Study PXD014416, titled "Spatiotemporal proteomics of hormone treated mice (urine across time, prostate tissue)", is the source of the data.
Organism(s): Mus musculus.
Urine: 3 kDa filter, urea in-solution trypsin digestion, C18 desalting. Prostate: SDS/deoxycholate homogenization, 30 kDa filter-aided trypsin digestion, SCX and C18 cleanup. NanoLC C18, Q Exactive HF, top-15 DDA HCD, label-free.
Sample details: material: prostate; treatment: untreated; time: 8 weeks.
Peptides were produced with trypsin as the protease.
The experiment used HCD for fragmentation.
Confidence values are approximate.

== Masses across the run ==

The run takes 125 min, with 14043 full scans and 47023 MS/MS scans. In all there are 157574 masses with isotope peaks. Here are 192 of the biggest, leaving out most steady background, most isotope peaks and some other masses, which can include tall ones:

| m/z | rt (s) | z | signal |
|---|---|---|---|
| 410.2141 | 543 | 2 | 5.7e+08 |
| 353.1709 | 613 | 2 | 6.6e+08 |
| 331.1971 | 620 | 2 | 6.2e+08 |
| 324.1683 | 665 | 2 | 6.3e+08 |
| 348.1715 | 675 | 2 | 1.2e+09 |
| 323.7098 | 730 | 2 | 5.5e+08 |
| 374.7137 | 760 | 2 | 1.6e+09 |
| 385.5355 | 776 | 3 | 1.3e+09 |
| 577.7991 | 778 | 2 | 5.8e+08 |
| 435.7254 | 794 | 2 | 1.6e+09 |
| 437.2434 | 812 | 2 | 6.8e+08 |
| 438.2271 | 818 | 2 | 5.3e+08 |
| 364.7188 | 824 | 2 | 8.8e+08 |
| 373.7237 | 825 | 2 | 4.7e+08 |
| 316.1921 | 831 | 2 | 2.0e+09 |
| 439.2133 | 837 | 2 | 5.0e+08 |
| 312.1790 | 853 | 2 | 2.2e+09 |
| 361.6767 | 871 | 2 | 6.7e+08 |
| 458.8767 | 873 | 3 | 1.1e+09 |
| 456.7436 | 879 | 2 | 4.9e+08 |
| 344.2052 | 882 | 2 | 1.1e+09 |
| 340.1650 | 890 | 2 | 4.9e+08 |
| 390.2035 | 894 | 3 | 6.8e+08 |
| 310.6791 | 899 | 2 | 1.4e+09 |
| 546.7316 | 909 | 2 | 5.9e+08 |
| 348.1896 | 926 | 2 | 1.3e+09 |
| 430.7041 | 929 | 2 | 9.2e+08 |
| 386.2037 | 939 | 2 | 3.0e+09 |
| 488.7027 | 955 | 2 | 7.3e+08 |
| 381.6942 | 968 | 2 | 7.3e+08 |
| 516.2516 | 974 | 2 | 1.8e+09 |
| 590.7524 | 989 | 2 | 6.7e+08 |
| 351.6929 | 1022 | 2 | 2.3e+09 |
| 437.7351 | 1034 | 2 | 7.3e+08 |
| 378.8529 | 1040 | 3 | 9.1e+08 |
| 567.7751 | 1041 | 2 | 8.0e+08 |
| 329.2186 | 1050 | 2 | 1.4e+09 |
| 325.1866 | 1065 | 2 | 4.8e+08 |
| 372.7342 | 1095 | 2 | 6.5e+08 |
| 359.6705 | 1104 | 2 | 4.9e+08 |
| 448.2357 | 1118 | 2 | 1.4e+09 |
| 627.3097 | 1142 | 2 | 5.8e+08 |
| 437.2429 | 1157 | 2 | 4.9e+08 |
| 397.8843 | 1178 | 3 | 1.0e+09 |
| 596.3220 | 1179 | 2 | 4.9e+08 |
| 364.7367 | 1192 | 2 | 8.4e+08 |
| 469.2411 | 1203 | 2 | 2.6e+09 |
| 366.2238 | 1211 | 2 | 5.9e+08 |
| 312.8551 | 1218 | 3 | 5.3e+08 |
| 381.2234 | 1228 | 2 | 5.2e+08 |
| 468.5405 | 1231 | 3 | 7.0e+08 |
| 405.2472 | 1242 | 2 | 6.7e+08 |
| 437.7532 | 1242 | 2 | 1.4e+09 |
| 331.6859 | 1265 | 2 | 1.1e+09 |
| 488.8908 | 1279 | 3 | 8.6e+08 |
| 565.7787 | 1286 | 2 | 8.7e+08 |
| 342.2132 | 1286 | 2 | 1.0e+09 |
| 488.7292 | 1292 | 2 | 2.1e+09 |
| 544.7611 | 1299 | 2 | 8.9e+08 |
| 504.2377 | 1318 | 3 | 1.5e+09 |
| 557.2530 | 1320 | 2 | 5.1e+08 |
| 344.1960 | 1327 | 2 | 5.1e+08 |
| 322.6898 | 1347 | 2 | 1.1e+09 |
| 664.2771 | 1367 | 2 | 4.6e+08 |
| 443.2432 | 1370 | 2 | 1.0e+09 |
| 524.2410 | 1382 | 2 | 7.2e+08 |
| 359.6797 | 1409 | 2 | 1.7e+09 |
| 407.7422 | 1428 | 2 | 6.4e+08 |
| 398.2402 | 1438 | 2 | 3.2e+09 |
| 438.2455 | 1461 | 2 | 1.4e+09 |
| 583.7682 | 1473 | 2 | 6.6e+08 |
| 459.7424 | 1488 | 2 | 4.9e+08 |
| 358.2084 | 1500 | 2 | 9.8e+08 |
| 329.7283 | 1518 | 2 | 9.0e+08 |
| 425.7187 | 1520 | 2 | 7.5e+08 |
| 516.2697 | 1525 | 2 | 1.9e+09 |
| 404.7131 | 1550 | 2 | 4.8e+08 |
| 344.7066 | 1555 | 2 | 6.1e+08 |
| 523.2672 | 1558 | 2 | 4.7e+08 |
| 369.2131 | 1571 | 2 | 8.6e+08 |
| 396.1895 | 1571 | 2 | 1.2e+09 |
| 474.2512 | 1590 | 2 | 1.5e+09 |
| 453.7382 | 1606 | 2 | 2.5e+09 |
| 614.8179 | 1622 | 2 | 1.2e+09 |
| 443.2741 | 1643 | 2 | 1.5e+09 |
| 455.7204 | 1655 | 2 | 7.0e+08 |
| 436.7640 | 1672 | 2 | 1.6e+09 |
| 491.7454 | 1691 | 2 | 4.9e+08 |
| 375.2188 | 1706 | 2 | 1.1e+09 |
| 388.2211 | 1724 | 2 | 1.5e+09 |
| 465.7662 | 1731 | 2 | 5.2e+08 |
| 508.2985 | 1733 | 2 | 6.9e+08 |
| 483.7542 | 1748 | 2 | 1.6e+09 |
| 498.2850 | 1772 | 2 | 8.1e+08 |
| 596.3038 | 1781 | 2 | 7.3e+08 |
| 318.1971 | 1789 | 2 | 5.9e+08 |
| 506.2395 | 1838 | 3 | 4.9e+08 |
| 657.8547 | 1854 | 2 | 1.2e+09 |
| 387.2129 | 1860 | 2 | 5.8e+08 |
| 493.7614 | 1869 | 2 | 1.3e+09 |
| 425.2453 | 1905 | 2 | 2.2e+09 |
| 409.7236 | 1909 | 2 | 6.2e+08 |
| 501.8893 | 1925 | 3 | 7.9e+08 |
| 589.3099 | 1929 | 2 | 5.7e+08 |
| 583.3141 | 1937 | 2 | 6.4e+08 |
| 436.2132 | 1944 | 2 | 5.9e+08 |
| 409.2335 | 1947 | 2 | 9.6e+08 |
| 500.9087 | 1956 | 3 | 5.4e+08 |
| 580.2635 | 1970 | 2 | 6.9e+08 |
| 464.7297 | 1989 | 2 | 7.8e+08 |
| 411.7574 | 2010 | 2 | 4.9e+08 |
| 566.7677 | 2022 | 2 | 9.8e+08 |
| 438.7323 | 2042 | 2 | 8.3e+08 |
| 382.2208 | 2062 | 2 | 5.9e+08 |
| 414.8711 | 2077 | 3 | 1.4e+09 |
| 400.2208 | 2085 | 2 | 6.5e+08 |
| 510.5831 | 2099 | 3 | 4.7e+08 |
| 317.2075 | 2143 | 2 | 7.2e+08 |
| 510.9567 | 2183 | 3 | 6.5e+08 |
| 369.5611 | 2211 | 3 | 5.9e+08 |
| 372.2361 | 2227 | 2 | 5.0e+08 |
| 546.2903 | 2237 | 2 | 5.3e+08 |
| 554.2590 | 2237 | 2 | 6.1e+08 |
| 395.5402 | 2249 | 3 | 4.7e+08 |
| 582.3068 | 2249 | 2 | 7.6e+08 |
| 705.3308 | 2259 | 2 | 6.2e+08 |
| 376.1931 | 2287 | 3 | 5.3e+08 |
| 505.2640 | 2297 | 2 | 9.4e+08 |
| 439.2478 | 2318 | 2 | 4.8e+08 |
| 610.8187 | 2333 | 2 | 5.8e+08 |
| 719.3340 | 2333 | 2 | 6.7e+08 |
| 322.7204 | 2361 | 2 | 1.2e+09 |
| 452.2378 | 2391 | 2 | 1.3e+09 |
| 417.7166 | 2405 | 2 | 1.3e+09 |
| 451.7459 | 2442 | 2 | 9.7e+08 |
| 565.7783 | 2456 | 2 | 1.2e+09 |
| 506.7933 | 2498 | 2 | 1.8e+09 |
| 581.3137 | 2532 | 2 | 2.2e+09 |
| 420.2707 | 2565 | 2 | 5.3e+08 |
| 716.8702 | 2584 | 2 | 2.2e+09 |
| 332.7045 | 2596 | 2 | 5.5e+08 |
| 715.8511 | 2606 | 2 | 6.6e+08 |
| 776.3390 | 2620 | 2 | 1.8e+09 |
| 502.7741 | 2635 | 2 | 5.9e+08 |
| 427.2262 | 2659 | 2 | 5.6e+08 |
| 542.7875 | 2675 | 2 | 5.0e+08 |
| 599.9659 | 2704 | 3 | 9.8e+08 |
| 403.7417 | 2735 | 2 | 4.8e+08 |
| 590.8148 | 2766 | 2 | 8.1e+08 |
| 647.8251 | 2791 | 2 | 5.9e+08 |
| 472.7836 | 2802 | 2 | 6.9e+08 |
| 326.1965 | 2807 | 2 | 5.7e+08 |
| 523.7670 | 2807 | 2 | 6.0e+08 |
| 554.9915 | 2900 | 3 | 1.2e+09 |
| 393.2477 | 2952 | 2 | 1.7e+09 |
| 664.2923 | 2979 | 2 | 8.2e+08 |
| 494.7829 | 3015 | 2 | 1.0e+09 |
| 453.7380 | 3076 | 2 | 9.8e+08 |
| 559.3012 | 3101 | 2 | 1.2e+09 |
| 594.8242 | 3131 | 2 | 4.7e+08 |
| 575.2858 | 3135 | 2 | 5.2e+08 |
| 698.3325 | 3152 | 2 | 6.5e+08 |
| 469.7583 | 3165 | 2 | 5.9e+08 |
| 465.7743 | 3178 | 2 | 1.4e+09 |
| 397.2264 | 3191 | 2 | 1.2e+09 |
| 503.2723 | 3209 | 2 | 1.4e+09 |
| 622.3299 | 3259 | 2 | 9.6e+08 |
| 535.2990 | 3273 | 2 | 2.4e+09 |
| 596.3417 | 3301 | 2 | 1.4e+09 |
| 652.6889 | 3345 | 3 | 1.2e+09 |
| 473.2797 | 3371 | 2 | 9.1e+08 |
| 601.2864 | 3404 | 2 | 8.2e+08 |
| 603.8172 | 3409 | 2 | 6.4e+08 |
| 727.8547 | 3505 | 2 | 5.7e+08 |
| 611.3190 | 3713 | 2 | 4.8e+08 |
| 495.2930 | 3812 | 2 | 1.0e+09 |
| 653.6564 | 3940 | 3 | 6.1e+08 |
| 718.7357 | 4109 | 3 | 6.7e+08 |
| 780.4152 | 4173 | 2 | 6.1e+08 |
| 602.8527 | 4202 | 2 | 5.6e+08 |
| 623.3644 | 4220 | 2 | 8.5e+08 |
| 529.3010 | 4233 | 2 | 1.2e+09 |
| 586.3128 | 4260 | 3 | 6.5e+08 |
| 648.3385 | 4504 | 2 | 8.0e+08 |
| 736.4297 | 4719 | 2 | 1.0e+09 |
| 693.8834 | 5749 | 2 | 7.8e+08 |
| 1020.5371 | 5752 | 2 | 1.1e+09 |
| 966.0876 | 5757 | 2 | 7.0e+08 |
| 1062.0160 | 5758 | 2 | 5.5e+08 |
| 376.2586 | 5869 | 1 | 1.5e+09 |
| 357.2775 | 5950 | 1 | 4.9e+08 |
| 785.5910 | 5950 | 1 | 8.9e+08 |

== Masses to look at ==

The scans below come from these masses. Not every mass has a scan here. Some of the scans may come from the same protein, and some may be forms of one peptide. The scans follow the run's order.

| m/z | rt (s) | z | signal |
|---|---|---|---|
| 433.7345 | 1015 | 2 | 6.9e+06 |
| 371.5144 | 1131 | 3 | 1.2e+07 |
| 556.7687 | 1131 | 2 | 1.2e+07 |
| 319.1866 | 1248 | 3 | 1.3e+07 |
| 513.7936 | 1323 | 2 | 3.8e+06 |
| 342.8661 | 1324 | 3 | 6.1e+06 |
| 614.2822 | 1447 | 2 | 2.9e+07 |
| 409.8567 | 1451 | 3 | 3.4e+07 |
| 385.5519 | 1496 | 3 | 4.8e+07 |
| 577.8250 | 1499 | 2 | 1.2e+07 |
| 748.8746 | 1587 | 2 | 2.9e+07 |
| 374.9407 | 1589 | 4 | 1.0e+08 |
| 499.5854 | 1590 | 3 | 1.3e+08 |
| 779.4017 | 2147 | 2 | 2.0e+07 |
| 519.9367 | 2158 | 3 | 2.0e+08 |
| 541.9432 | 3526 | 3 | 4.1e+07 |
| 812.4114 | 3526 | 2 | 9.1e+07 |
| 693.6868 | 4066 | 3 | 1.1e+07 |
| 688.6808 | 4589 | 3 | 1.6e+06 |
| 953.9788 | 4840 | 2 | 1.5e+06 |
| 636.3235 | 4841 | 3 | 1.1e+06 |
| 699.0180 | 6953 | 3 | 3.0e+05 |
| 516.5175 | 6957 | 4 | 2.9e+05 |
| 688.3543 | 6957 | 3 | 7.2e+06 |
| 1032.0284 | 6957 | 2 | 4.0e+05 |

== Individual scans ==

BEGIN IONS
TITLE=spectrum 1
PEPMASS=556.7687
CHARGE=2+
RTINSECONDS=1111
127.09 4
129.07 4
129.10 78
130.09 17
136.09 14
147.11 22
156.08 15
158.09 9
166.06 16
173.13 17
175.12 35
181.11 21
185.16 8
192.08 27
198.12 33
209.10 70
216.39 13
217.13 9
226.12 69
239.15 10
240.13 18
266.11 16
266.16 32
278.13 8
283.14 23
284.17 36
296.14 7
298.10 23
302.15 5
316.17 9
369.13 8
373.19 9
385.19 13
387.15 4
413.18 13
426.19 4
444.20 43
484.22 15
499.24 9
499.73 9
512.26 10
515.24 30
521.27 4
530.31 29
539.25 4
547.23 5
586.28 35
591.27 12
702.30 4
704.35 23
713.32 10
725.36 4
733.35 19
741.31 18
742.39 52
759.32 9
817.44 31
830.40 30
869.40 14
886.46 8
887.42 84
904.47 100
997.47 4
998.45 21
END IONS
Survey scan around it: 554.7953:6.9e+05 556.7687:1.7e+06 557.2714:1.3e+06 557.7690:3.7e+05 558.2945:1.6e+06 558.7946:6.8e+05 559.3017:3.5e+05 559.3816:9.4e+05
Annotation: y1-H2O = 129.10 | y1-NH3 = 130.09 | y1 = 147.11 | a2 = 198.12 | b2 = 226.12 | b3-NH3 = 266.11 | y2-H2O = 266.16 | b3 = 283.14 | y2 = 284.17 | internal GPF = 302.15 | internal PFA = 316.17 | internal AC[+57.0215]H = 369.13 | internal GPFA = 373.19 | y3-H2O = 426.19 | y3 = 444.20 | y9-NH3²⁺ = 499.73 | y4 = 515.24 | internal PFAAC[+57.0215] = 547.23 | y5 = 586.28 | y6 = 733.35 | y7 = 830.40 | y8 = 887.42 | y9-NH3 = 998.45
Assignment: PQGPFAAC[+57.0215]HK (0.99)

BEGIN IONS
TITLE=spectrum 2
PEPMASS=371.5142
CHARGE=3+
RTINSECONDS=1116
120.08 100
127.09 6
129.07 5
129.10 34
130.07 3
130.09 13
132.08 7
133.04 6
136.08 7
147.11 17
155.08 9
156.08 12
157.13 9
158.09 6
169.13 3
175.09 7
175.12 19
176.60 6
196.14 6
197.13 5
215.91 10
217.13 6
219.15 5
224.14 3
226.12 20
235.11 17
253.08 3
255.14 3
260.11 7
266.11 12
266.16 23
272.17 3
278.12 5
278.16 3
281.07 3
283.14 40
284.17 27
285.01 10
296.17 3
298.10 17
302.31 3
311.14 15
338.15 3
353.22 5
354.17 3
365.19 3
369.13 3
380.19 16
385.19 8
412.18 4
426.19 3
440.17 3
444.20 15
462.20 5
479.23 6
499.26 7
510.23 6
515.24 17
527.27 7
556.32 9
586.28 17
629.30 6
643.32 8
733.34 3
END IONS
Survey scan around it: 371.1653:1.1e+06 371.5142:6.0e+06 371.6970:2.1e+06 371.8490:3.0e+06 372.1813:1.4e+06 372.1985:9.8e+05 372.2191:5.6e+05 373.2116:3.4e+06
Same neutral mass as scan 1, at another charge and at about the same time. Shared peaks include scan 1's b2, b3, y1, y2, y3, y4, y5 and y6.
Annotation: F immonium = 120.08 | internal GP-CO = 127.09 | y1-H2O = 129.10 | y1-NH3 = 130.09 | C(cam) immonium = 133.04 | y1 = 147.11 | internal GP = 155.08 | b2 = 226.12 | a3 = 255.14 | b3-NH3 = 266.11 | y2-H2O = 266.16 | b3 = 283.14 | y2 = 284.17 | internal C[+57.0215]H = 298.10 | internal AC[+57.0215]H = 369.13 | b4 = 380.19 | y3-H2O = 426.19 | internal AAC[+57.0215]H = 440.17 | y3 = 444.20 | a5 = 499.26 | b5-NH3 = 510.23 | y4 = 515.24 | b5 = 527.27 | y5 = 586.28 | y6 = 733.34
Assignment: PQGPFAAC[+57.0215]HK (0.99)

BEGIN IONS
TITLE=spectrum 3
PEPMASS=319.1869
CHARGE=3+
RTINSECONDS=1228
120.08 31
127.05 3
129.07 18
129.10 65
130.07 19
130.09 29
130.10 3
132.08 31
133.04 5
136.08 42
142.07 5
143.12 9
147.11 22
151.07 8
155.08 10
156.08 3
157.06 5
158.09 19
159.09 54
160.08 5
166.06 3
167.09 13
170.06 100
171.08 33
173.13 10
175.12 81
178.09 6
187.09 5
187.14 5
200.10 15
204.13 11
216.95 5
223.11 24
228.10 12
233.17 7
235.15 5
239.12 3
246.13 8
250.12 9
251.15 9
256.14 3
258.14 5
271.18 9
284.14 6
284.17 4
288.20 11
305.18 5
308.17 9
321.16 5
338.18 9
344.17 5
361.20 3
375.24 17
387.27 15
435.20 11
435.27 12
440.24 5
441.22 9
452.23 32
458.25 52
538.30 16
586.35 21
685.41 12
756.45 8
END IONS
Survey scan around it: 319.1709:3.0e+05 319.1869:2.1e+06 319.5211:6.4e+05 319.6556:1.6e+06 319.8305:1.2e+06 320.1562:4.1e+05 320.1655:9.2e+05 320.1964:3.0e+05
Annotation: b2 = 129.07 | y1-NH3 = 158.09 | W immonium = 159.09 | y1 = 175.12 | b3 = 200.10 | y2-NH3 = 344.17 | y2 = 361.20 | y3-H2O = 440.24 | y3-NH3 = 441.22 | y3 = 458.25 | y4 = 586.35 | y5 = 685.41 | y6 = 756.45
Assignment: AGAAVKPWR (0.99)

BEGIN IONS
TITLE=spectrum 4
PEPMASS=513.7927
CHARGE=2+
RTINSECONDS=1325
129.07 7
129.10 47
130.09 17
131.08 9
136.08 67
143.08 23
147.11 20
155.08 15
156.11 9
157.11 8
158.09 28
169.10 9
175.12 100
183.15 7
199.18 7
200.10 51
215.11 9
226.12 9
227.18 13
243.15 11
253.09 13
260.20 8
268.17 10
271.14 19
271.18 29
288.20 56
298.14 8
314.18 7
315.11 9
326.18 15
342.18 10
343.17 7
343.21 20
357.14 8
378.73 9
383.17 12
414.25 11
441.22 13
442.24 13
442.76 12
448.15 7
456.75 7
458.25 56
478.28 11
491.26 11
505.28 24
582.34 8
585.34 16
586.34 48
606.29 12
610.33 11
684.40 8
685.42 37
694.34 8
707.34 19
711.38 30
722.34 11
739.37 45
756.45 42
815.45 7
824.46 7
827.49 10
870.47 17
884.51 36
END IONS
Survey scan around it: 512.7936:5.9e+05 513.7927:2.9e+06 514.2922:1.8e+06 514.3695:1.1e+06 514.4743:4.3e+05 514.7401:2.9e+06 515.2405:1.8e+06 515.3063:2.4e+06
Compared with scan 3, the neutral mass is about 71.03 Da heavier. Shared peaks include scan 3's y1, y3, y4, y5 and y6. Moved by the same mass: that scan's b2 to 200.10 (b3 here), b3 to 271.14 (b4 here).
Annotation: internal AG = 129.07 | b2 = 143.08 | y1-H2O = 157.11 | y1-NH3 = 158.09 | y1 = 175.12 | b3 = 200.10 | a4 = 243.15 | b4 = 271.14 | a5 = 314.18 | b5 = 342.18 | y5²⁺ = 343.21 | y6²⁺ = 378.73 | y7²⁺ = 414.25 | y3-NH3 = 441.22 | y8²⁺ = 442.76 | y3 = 458.25 | y9²⁺ = 478.28 | y4 = 586.34 | y5 = 685.42 | y6 = 756.45 | y7 = 827.49 | y8 = 884.51
Assignment: AAGAAVKPWR (0.99)

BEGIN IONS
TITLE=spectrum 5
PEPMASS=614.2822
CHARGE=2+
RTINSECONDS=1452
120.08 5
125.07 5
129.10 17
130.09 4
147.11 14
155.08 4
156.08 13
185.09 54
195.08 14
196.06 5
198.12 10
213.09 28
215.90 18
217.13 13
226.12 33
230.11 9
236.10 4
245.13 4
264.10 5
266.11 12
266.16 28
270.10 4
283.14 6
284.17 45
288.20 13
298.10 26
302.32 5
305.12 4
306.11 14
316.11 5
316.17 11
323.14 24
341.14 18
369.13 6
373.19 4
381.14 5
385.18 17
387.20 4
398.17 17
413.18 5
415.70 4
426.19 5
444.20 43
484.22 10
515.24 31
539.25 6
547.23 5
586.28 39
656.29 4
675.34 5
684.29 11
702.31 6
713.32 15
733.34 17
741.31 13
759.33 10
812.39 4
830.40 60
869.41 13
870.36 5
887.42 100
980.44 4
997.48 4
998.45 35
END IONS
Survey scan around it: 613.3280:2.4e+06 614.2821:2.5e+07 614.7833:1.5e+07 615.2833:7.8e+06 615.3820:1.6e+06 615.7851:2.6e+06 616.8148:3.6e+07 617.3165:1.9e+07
Compared with scan 1, this peptide measures about 115.03 Da heavier. Recurring here: that scan's y1, y2, y3, y4, y5, y6, y7 and y8. Moved by the same mass: scan 1's b2 to 341.14 (b3 here), b3 to 398.17 (b4 here).
Annotation: F immonium = 120.08 | y1-H2O = 129.10 | y1-NH3 = 130.09 | y1 = 147.11 | internal GP = 155.08 | a2 = 185.09 | b2-H2O = 195.08 | internal PQ-CO = 198.12 | b2 = 213.09 | internal PF-CO = 217.13 | internal PQ = 226.12 | internal PF = 245.13 | y2-H2O = 266.16 | internal C[+57.0215]H-CO = 270.10 | internal PQG = 283.14 | y2 = 284.17 | internal C[+57.0215]H = 298.10 | internal PFA = 316.17 | b3-H2O = 323.14 | b3 = 341.14 | internal AC[+57.0215]H = 369.13 | internal GPFA = 373.19 | b4-NH3 = 381.14 | b4 = 398.17 | y7²⁺ = 415.70 | y3-H2O = 426.19 | y3 = 444.20 | y4 = 515.24 | internal PFAAC[+57.0215] = 547.23 | y5 = 586.28 | internal PFAAC[+57.0215]H = 684.29 | b7 = 713.32 | y6 = 733.34 | y7 = 830.40 | y8 = 887.42 | y9-NH3 = 998.45
Assignment: DPQGPFAAC[+57.0215]HK (0.99)

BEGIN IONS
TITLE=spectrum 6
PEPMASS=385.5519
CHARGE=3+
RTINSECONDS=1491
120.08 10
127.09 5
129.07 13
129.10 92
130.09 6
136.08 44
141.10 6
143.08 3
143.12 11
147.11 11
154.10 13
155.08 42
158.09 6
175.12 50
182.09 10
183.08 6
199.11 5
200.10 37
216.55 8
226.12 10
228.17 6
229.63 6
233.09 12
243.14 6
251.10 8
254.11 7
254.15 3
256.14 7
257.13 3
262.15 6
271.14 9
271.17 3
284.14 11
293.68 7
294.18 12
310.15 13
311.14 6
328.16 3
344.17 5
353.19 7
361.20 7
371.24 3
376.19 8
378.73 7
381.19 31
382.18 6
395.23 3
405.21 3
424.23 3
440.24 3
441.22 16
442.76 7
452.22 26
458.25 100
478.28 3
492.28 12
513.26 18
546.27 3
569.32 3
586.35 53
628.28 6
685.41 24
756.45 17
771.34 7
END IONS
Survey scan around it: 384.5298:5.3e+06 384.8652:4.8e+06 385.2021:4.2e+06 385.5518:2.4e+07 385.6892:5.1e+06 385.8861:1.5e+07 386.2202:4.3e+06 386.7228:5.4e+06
Against scan 4, this peptide measures about 128.06 Da heavier. Shared peaks include that scan's y1, y3, y4, y5, y6, y6²⁺, y8²⁺ and y9²⁺. Shifted by that mass: scan 4's b2 to 271.14 (b3 here), b3 to 328.16 (b4 here).
Annotation: internal AG = 129.07 | internal AA = 143.08 | y1-NH3 = 158.09 | y1 = 175.12 | b2-H2O = 182.09 | b2-NH3 = 183.08 | b2 = 200.10 | internal VK = 228.17 | y3²⁺ = 229.63 | a3 = 243.14 | b3-NH3 = 254.11 | internal PW-CO = 256.14 | b3 = 271.14 | internal PW = 284.14 | y4²⁺ = 293.68 | b4-H2O = 310.15 | b4-NH3 = 311.14 | b4 = 328.16 | y2-NH3 = 344.17 | y2 = 361.20 | y6²⁺ = 378.73 | b5-H2O = 381.19 | y3-H2O = 440.24 | y3-NH3 = 441.22 | y8²⁺ = 442.76 | b6-H2O = 452.22 | y3 = 458.25 | y9²⁺ = 478.28 | y4-NH3 = 569.32 | y4 = 586.35 | y5 = 685.41 | y6 = 756.45
Assignment: QAAGAAVKPWR (0.99)

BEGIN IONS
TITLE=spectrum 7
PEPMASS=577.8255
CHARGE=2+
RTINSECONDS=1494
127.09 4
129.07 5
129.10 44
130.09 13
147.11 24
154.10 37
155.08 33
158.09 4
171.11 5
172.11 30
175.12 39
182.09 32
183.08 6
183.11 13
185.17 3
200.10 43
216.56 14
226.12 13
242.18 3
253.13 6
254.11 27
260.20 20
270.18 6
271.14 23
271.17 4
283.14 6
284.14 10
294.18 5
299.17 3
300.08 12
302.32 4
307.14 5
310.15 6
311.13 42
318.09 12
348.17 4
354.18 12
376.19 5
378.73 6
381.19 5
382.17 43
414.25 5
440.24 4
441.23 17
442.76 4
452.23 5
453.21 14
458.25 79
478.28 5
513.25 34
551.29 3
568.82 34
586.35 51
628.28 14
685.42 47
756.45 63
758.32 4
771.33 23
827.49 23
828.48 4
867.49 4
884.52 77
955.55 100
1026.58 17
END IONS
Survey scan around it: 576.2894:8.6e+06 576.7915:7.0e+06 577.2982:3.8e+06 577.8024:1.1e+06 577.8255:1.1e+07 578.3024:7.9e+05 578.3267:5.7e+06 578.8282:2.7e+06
Same neutral mass as scan 6, at another charge and at about the same time. The peaks in common include that scan's b3, y1, y3, y4, y5, y6, y6²⁺ and y9²⁺.
Annotation: internal AG = 129.07 | y1-NH3 = 158.09 | internal AV = 171.11 | a2 = 172.11 | y1 = 175.12 | b2-H2O = 182.09 | b2-NH3 = 183.08 | b2 = 200.10 | b3-H2O = 253.13 | b3-NH3 = 254.11 | b3 = 271.14 | internal PW = 284.14 | internal GAAV = 299.17 | b4-H2O = 310.15 | b4-NH3 = 311.13 | y6²⁺ = 378.73 | b5-H2O = 381.19 | b5-NH3 = 382.17 | y7²⁺ = 414.25 | y3-H2O = 440.24 | y3-NH3 = 441.23 | b6-H2O = 452.23 | b6-NH3 = 453.21 | y3 = 458.25 | y9²⁺ = 478.28 | b7-H2O = 551.29 | p-H2O²⁺ = 568.82 | y4 = 586.35 | y5 = 685.42 | y6 = 756.45 | y7 = 827.49 | y8-NH3 = 867.49 | y8 = 884.52 | y9 = 955.55 | y10 = 1026.58
Assignment: QAAGAAVKPWR (0.99)

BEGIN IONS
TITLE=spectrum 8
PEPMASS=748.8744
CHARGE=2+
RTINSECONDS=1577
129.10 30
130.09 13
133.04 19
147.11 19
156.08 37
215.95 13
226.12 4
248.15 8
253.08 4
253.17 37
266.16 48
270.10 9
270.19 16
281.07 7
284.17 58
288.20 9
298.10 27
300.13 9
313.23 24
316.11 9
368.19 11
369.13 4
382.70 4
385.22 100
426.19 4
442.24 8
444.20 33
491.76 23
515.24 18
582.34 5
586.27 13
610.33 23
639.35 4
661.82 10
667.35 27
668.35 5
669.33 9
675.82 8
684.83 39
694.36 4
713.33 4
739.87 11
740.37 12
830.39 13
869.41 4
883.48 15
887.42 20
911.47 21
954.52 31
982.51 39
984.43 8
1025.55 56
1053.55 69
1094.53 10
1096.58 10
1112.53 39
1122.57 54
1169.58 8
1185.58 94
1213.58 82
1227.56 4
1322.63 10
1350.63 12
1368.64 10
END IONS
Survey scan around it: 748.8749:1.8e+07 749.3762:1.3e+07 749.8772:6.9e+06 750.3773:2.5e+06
Compared with scan 5, this peptide measures about 269.18 Da heavier. The peaks in common include scan 5's y1, y2, y3, y4, y5, y7 and y8. Moved by the same mass: scan 5's b3 to 610.33 (b5 here), b4 to 667.35 (b6 here), b7 to 982.51 (b9 here).
Annotation: y1-H2O = 129.10 | y1-NH3 = 130.09 | C(cam) immonium = 133.04 | y1 = 147.11 | internal PQ = 226.12 | b2-NH3 = 253.17 | y2-H2O = 266.16 | internal C[+57.0215]H-CO = 270.10 | b2 = 270.19 | y2 = 284.17 | internal C[+57.0215]H = 298.10 | b3-NH3 = 368.19 | internal AC[+57.0215]H = 369.13 | b7²⁺ = 382.70 | b3 = 385.22 | y3-H2O = 426.19 | y3 = 444.20 | b9²⁺ = 491.76 | y4 = 515.24 | a5 = 582.34 | y5 = 586.27 | b5 = 610.33 | a6 = 639.35 | b6 = 667.35 | b12²⁺ = 675.82 | p-H2O²⁺ = 739.87 | p-NH3²⁺ = 740.37 | y7 = 830.39 | a8 = 883.48 | y8 = 887.42 | b8 = 911.47 | a9 = 954.52 | b9 = 982.51 | a10 = 1025.55 | b10 = 1053.55 | y10 = 1112.53 | a11 = 1185.58 | b11 = 1213.58 | y11 = 1227.56 | a12 = 1322.63 | b12 = 1350.63
Assignment: IRDPQGPFAAC[+57.0215]HK (0.99)

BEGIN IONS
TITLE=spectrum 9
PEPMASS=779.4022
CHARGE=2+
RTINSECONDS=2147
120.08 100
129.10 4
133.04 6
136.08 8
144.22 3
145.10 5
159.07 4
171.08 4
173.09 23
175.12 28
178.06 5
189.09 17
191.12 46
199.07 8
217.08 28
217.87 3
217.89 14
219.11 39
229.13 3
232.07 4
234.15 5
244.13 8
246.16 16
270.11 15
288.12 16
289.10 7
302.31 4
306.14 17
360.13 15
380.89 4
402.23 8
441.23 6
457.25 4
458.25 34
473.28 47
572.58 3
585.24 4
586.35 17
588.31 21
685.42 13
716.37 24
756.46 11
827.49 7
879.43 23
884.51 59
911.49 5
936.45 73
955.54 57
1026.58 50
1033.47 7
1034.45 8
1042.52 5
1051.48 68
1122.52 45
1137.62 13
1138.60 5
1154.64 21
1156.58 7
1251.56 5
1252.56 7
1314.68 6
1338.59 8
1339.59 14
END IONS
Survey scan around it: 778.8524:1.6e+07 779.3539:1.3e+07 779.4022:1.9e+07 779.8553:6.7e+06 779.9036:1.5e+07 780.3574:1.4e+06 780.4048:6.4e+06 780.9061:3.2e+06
Relative to scan 7, this peptide measures about 403.15 Da heavier. Recurring here: that scan's y3, y4, y5, y6, y7, y8, y9 and y10.
Annotation: C(cam) immonium = 133.04 | a2 = 145.10 | b2 = 173.09 | y1 = 175.12 | b3 = 244.13 | internal AC[+57.0215]Q = 360.13 | y3-NH3 = 441.23 | y3 = 458.25 | b6-H2O = 585.24 | y4 = 586.35 | y5 = 685.42 | y6 = 756.46 | y7 = 827.49 | y8 = 884.51 | y9 = 955.54 | y10 = 1026.58 | y11-NH3 = 1137.62 | y11 = 1154.64 | y12 = 1314.68
Assignment: TAAC[+57.0215]QAAGAAVKPWR (0.99)

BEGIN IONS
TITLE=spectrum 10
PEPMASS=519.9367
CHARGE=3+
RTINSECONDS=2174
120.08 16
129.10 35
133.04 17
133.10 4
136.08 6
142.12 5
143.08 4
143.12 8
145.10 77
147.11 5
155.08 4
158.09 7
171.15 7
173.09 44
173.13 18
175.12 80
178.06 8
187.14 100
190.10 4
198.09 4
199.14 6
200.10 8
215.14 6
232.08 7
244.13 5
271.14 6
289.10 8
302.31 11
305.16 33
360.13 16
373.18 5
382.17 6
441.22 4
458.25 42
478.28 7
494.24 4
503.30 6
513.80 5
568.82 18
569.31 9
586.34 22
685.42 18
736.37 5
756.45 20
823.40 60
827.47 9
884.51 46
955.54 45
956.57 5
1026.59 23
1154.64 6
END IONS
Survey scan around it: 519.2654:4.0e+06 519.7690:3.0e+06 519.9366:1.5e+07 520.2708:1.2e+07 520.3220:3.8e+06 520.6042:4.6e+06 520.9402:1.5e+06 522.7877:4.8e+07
Same neutral mass as scan 9, in a different charge state and at about the same time. Recurring here: scan 9's y4, y5, y6, y7, y8, y9, y10 and y11.
Annotation: C(cam) immonium = 133.04 | internal AA = 143.08 | a2 = 145.10 | b2-H2O = 155.08 | y1-NH3 = 158.09 | b2 = 173.09 | y1 = 175.12 | internal QA = 200.10 | internal AC[+57.0215] = 232.08 | b3 = 244.13 | internal QAA = 271.14 | internal C[+57.0215]Q = 289.10 | internal AC[+57.0215]Q = 360.13 | y3 = 458.25 | y9²⁺ = 478.28 | y10²⁺ = 513.80 | y4-NH3 = 569.31 | y4 = 586.34 | y5 = 685.42 | y6 = 756.45 | y7 = 827.47 | y8 = 884.51 | y9 = 955.54 | y10 = 1026.59 | y11 = 1154.64
Assignment: TAAC[+57.0215]QAAGAAVKPWR (0.99)

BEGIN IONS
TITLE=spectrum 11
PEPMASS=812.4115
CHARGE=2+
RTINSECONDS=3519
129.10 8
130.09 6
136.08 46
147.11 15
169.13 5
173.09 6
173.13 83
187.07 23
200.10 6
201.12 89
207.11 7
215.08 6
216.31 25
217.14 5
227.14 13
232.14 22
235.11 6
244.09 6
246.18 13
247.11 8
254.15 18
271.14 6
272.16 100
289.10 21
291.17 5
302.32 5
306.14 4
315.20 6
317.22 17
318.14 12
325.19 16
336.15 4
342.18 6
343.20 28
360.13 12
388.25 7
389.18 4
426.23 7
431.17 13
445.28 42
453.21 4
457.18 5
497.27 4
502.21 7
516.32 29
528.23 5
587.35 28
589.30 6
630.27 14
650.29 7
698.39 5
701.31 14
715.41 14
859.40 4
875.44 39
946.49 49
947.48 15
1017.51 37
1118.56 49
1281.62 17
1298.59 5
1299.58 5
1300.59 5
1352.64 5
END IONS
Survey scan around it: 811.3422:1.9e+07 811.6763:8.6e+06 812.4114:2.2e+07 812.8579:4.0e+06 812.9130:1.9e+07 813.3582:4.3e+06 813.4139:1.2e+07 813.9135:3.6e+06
Annotation: y1-H2O = 129.10 | y1-NH3 = 130.09 | Y immonium = 136.08 | y1 = 147.11 | internal TA = 173.09 | a2 = 173.13 | internal QA = 200.10 | b2 = 201.12 | internal AY-CO = 207.11 | internal AY = 235.11 | y2 = 246.18 | b3-H2O = 254.15 | internal QAA = 271.14 | b3 = 272.16 | internal C[+57.0215]Q = 289.10 | internal AAY = 306.14 | a4 = 315.20 | y3 = 317.22 | internal AYT-H2O = 318.14 | b4-H2O = 325.19 | internal AYT = 336.15 | b4 = 343.20 | internal AC[+57.0215]Q = 360.13 | y4 = 388.25 | internal AAC[+57.0215]Q = 431.17 | y5 = 445.28 | y6 = 516.32 | y7 = 587.35 | b6-H2O = 589.30 | y8-NH3 = 698.39 | y8 = 715.41 | y9 = 875.44 | y10 = 946.49 | y11 = 1017.51 | y12 = 1118.56 | y13 = 1281.62
Assignment: SLAAYTAAC[+57.0215]QAAGAAVK (0.99)

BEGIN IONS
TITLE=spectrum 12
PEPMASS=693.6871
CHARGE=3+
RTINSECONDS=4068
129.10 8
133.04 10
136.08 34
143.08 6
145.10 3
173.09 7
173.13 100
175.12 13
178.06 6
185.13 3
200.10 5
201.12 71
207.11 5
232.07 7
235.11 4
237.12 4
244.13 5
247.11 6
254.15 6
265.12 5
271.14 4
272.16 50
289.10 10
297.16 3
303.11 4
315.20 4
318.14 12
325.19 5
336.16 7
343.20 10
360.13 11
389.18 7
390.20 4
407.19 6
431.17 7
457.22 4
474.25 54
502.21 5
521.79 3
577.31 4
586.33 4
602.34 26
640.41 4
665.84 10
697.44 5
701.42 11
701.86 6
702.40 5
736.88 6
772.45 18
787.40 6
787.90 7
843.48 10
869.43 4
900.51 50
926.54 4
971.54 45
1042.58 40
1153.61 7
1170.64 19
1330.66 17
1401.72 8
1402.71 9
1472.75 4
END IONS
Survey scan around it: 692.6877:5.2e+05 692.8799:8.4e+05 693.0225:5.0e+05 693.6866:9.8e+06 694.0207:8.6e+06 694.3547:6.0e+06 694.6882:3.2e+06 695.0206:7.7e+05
Annotation: C(cam) immonium = 133.04 | Y immonium = 136.08 | internal AA = 143.08 | internal TA-CO = 145.10 | internal TA = 173.09 | a2 = 173.13 | y1 = 175.12 | internal LA = 185.13 | internal QA = 200.10 | b2 = 201.12 | internal AY-CO = 207.11 | internal AC[+57.0215] = 232.07 | internal AY = 235.11 | internal YT-CO = 237.12 | internal TAA = 244.13 | internal YT-H2O = 247.11 | b3-H2O = 254.15 | internal YT = 265.12 | internal QAA = 271.14 | b3 = 272.16 | internal C[+57.0215]Q = 289.10 | internal AAC[+57.0215] = 303.11 | a4 = 315.20 | internal AYT-H2O = 318.14 | b4-H2O = 325.19 | internal AYT = 336.16 | b4 = 343.20 | internal AC[+57.0215]Q = 360.13 | internal AAYT = 407.19 | internal AAC[+57.0215]Q = 431.17 | y3-NH3 = 457.22 | y3 = 474.25 | y10²⁺ = 521.79 | y11-NH3²⁺ = 577.31 | y4 = 602.34 | y12²⁺ = 665.84 | y5 = 701.42 | y14²⁺ = 736.88 | y6 = 772.45 | y15²⁺ = 787.40 | y15²⁺ M+1 = 787.90 | y7 = 843.48 | y8 = 900.51 | y9 = 971.54 | y10 = 1042.58 | y11-NH3 = 1153.61 | y11 = 1170.64 | y12 = 1330.66 | y13 = 1401.72 | y13 M+1 = 1402.71 | y14 = 1472.75
Assignment: SLAAYTAAC[+57.0215]QAAGAAVKP[+15.9949]WR (0.50); or SLAAYTAAC[+57.0215]QAAGAAVKPW[+15.9949]R (0.25)
Positional isomers that this scan does not fully resolve.

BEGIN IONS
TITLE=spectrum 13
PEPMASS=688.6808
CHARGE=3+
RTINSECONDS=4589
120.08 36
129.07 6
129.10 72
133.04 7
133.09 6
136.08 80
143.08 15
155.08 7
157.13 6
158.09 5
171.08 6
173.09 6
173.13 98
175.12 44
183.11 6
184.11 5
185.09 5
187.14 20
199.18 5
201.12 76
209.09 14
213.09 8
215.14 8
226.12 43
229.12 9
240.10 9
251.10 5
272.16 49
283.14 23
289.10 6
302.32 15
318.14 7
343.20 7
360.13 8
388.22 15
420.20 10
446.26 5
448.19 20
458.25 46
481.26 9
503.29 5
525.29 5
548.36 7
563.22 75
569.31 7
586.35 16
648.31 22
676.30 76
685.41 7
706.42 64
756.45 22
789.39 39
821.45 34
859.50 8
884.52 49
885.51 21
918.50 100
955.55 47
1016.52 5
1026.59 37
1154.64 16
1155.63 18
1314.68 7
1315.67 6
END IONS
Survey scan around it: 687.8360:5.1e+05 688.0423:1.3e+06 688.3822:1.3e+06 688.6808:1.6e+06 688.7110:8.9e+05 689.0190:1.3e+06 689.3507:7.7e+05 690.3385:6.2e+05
Against scan 11, this peptide measures about 440.21 Da heavier. The peaks in common include that scan's b2, b3 and b4. Moved by the same mass: scan 11's y8 to 1155.63 (y11 here), y9 to 1315.67 (y12 here).
Annotation: internal AG = 129.07 | C(cam) immonium = 133.04 | Y immonium = 136.08 | internal AA = 143.08 | internal TA-H2O = 155.08 | y1-NH3 = 158.09 | internal TA = 173.09 | a2 = 173.13 | y1 = 175.12 | b2-H2O = 183.11 | b2 = 201.12 | b3 = 272.16 | b4 = 343.20 | y3 = 458.25 | y4-NH3 = 569.31 | y4 = 586.35 | y5 = 685.41 | y6 = 756.45 | y8 = 884.52 | y9 = 955.55 | y10 = 1026.59 | y11 = 1155.63 | y12 = 1315.67
Assignment: SLAAYTAAC[+57.0215]Q[+0.9840]AAGAAVKPWR (0.75); or SLAAYTAAC[+57.0215]QAAGAAVKPWR as its M+1 isotope (0.15)
The extra dalton could be deamidation or an isotope peak.

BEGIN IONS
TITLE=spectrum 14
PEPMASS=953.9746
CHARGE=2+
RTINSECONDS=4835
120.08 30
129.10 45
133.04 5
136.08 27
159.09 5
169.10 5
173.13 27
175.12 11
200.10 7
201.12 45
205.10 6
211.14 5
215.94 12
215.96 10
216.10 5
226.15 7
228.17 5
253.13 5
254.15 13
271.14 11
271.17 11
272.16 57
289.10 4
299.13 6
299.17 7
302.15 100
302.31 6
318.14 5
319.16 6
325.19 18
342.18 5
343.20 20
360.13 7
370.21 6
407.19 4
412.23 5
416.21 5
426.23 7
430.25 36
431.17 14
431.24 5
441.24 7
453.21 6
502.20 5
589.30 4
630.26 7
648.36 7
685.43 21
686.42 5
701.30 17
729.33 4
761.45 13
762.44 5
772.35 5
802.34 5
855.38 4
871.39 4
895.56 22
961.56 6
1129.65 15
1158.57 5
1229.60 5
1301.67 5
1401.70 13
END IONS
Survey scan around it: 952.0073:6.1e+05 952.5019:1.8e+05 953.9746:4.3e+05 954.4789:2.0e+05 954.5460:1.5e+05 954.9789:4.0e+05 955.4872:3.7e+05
Relative to scan 11, this peptide measures about 283.13 Da heavier. Shared peaks include scan 11's b2, b3 and b4. Shifted by that mass: that scan's y1 to 430.25 (y3 here), y9 to 1158.57 (y11 here), y10 to 1229.60 (y12 here), y12 to 1401.70 (y14 here).
Annotation: C(cam) immonium = 133.04 | Y immonium = 136.08 | W immonium = 159.09 | a2 = 173.13 | internal QA = 200.10 | b2 = 201.12 | y1 = 205.10 | internal KP = 226.15 | internal VK = 228.17 | b3-H2O = 254.15 | internal QAA = 271.14 | b3 = 272.16 | internal C[+57.0215]Q = 289.10 | internal GAAV = 299.17 | y2 = 302.15 | b4-H2O = 325.19 | b4 = 343.20 | internal AC[+57.0215]Q = 360.13 | internal AAYT = 407.19 | y3 = 430.25 | internal AAC[+57.0215]Q = 431.17 | b6-H2O = 589.30 | y11 = 1158.57 | y12 = 1229.60 | y14 = 1401.70
Assignment: SLAAYTAAC[+57.0215]QAAGAAVKPW (0.99)

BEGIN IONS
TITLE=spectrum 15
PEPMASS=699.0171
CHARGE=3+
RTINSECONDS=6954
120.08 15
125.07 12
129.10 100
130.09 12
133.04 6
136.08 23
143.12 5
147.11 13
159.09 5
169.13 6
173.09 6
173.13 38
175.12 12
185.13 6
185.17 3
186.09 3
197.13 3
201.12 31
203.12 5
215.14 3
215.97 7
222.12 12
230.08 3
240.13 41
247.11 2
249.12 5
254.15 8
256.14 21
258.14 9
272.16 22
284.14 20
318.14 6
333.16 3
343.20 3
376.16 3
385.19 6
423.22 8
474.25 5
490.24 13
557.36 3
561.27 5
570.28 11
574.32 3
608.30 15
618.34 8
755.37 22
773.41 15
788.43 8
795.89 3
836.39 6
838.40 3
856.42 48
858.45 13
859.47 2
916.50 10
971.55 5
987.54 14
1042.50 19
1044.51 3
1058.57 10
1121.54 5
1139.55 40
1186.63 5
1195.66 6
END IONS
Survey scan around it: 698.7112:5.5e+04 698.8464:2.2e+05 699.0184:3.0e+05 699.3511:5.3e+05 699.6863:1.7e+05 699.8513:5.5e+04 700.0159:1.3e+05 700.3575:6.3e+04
Compared with scan 14, the neutral mass is about 188.09 Da heavier. Shared peaks include that scan's b2, b3 and b4. Shifted by that mass: scan 14's y2 to 490.24 (y3 here), y3 to 618.34 (y4 here).
Annotation: C(cam) immonium = 133.04 | Y immonium = 136.08 | W immonium = 159.09 | a2 = 173.13 | y1 = 175.12 | b2 = 201.12 | b3-H2O = 254.15 | b3 = 272.16 | b4 = 343.20 | y2-NH3 = 376.16 | y3 = 490.24 | y4 = 618.34 | y6 = 788.43 | y7 = 859.47 | y8 = 916.50 | y9 = 987.54 | y10 = 1058.57 | y11 = 1186.63
Assignment: SLAAYTAAC[+57.0215]QAAGAAVKPW[+31.9898]R (0.90)

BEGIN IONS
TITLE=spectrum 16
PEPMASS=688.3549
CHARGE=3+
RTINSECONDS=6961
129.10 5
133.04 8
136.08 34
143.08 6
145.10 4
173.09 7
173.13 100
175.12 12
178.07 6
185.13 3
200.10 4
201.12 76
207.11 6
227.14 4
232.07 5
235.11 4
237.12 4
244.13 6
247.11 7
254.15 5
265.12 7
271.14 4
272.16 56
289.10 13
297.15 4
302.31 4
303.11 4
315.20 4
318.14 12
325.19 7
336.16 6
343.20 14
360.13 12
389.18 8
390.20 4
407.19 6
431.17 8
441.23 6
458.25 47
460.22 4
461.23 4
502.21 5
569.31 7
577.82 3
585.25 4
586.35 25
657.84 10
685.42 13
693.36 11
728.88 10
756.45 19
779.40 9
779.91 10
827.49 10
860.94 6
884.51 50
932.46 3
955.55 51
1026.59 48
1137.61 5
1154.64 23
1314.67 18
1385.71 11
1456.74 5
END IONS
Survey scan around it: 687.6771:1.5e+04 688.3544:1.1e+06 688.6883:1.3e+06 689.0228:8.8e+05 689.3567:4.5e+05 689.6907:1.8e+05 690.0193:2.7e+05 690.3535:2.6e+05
Compared with scan 15, the neutral mass is about 31.99 Da lighter. Shared peaks include that scan's b2, b3, b4 and y1. Moved by the same mass: that scan's y3 to 458.25, y4 to 586.35, y6 to 756.45, y7 to 827.49, y8 to 884.51.
Annotation: C(cam) immonium = 133.04 | Y immonium = 136.08 | internal AA = 143.08 | internal TA-CO = 145.10 | internal TA = 173.09 | a2 = 173.13 | y1 = 175.12 | internal LA = 185.13 | internal QA = 200.10 | b2 = 201.12 | internal AY-CO = 207.11 | internal AC[+57.0215] = 232.07 | internal AY = 235.11 | internal YT-CO = 237.12 | internal TAA = 244.13 | internal YT-H2O = 247.11 | b3-H2O = 254.15 | internal YT = 265.12 | internal QAA = 271.14 | b3 = 272.16 | internal C[+57.0215]Q = 289.10 | internal AAC[+57.0215] = 303.11 | a4 = 315.20 | internal AYT-H2O = 318.14 | b4-H2O = 325.19 | internal AYT = 336.16 | b4 = 343.20 | internal AC[+57.0215]Q = 360.13 | internal AAYT = 407.19 | internal AAC[+57.0215]Q = 431.17 | y3-NH3 = 441.23 | y3 = 458.25 | y4-NH3 = 569.31 | y11²⁺ = 577.82 | y4 = 586.35 | y12²⁺ = 657.84 | y5 = 685.42 | y13²⁺ = 693.36 | y14²⁺ = 728.88 | y6 = 756.45 | y15²⁺ = 779.40 | y15²⁺ M+1 = 779.91 | y7 = 827.49 | y16²⁺ = 860.94 | y8 = 884.51 | y9 = 955.55 | y10 = 1026.59 | y11-NH3 = 1137.61 | y11 = 1154.64 | y12 = 1314.67 | y13 = 1385.71 | y14 = 1456.74
Assignment: SLAAYTAAC[+57.0215]QAAGAAVKPWR (0.99)

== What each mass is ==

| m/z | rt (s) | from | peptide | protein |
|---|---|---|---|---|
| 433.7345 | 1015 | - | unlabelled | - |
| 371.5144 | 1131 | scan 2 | PQGPFAAC[+57.0215]HK | Fcgbpl1 |
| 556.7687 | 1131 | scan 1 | PQGPFAAC[+57.0215]HK | Fcgbpl1 |
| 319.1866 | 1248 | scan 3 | AGAAVKPWR | Fcgbpl1 |
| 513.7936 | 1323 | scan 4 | AAGAAVKPWR | Fcgbpl1 |
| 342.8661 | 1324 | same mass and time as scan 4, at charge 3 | AAGAAVKPWR | Fcgbpl1 |
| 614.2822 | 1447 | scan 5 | DPQGPFAAC[+57.0215]HK | Fcgbpl1 |
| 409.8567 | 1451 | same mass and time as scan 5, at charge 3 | DPQGPFAAC[+57.0215]HK | Fcgbpl1 |
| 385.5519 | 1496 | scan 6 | QAAGAAVKPWR | Fcgbpl1 |
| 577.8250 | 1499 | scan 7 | QAAGAAVKPWR | Fcgbpl1 |
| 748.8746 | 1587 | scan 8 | IRDPQGPFAAC[+57.0215]HK | Fcgbpl1 |
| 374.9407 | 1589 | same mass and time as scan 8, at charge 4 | IRDPQGPFAAC[+57.0215]HK | Fcgbpl1 |
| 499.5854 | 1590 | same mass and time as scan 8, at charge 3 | IRDPQGPFAAC[+57.0215]HK | Fcgbpl1 |
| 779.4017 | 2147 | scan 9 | TAAC[+57.0215]QAAGAAVKPWR | Fcgbpl1 |
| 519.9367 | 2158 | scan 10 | TAAC[+57.0215]QAAGAAVKPWR | Fcgbpl1 |
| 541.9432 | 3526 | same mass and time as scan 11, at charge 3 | SLAAYTAAC[+57.0215]QAAGAAVK | Fcgbpl1 |
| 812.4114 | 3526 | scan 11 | SLAAYTAAC[+57.0215]QAAGAAVK | Fcgbpl1 |
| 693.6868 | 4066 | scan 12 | SLAAYTAAC[+57.0215]QAAGAAVKP[+15.9949]WR (only a guess) | Fcgbpl1, if the peptide is right |
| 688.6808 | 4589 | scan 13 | SLAAYTAAC[+57.0215]Q[+0.9840]AAGAAVKPWR (uncertain) | Fcgbpl1 |
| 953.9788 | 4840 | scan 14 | SLAAYTAAC[+57.0215]QAAGAAVKPW | Fcgbpl1 |
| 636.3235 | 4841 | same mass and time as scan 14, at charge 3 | SLAAYTAAC[+57.0215]QAAGAAVKPW | Fcgbpl1 |
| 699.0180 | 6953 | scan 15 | SLAAYTAAC[+57.0215]QAAGAAVKPW[+31.9898]R | Fcgbpl1 |
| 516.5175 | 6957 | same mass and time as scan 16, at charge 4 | SLAAYTAAC[+57.0215]QAAGAAVKPWR | Fcgbpl1 |
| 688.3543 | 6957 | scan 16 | SLAAYTAAC[+57.0215]QAAGAAVKPWR | Fcgbpl1 |
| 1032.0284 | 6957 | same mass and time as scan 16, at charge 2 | SLAAYTAAC[+57.0215]QAAGAAVKPWR | Fcgbpl1 |

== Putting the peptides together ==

- Scans 1, 2, 3, 4, 5, 6, 7, 8, 9, 10, 11, 13, 14, 15 and 16: 10 peptides of Mucin-2 (Fcgbpl1, E9PVG8). These scans cover residues 2229-2241 and 2269-2288 of its 2581 residues. Scan 12 may belong here too.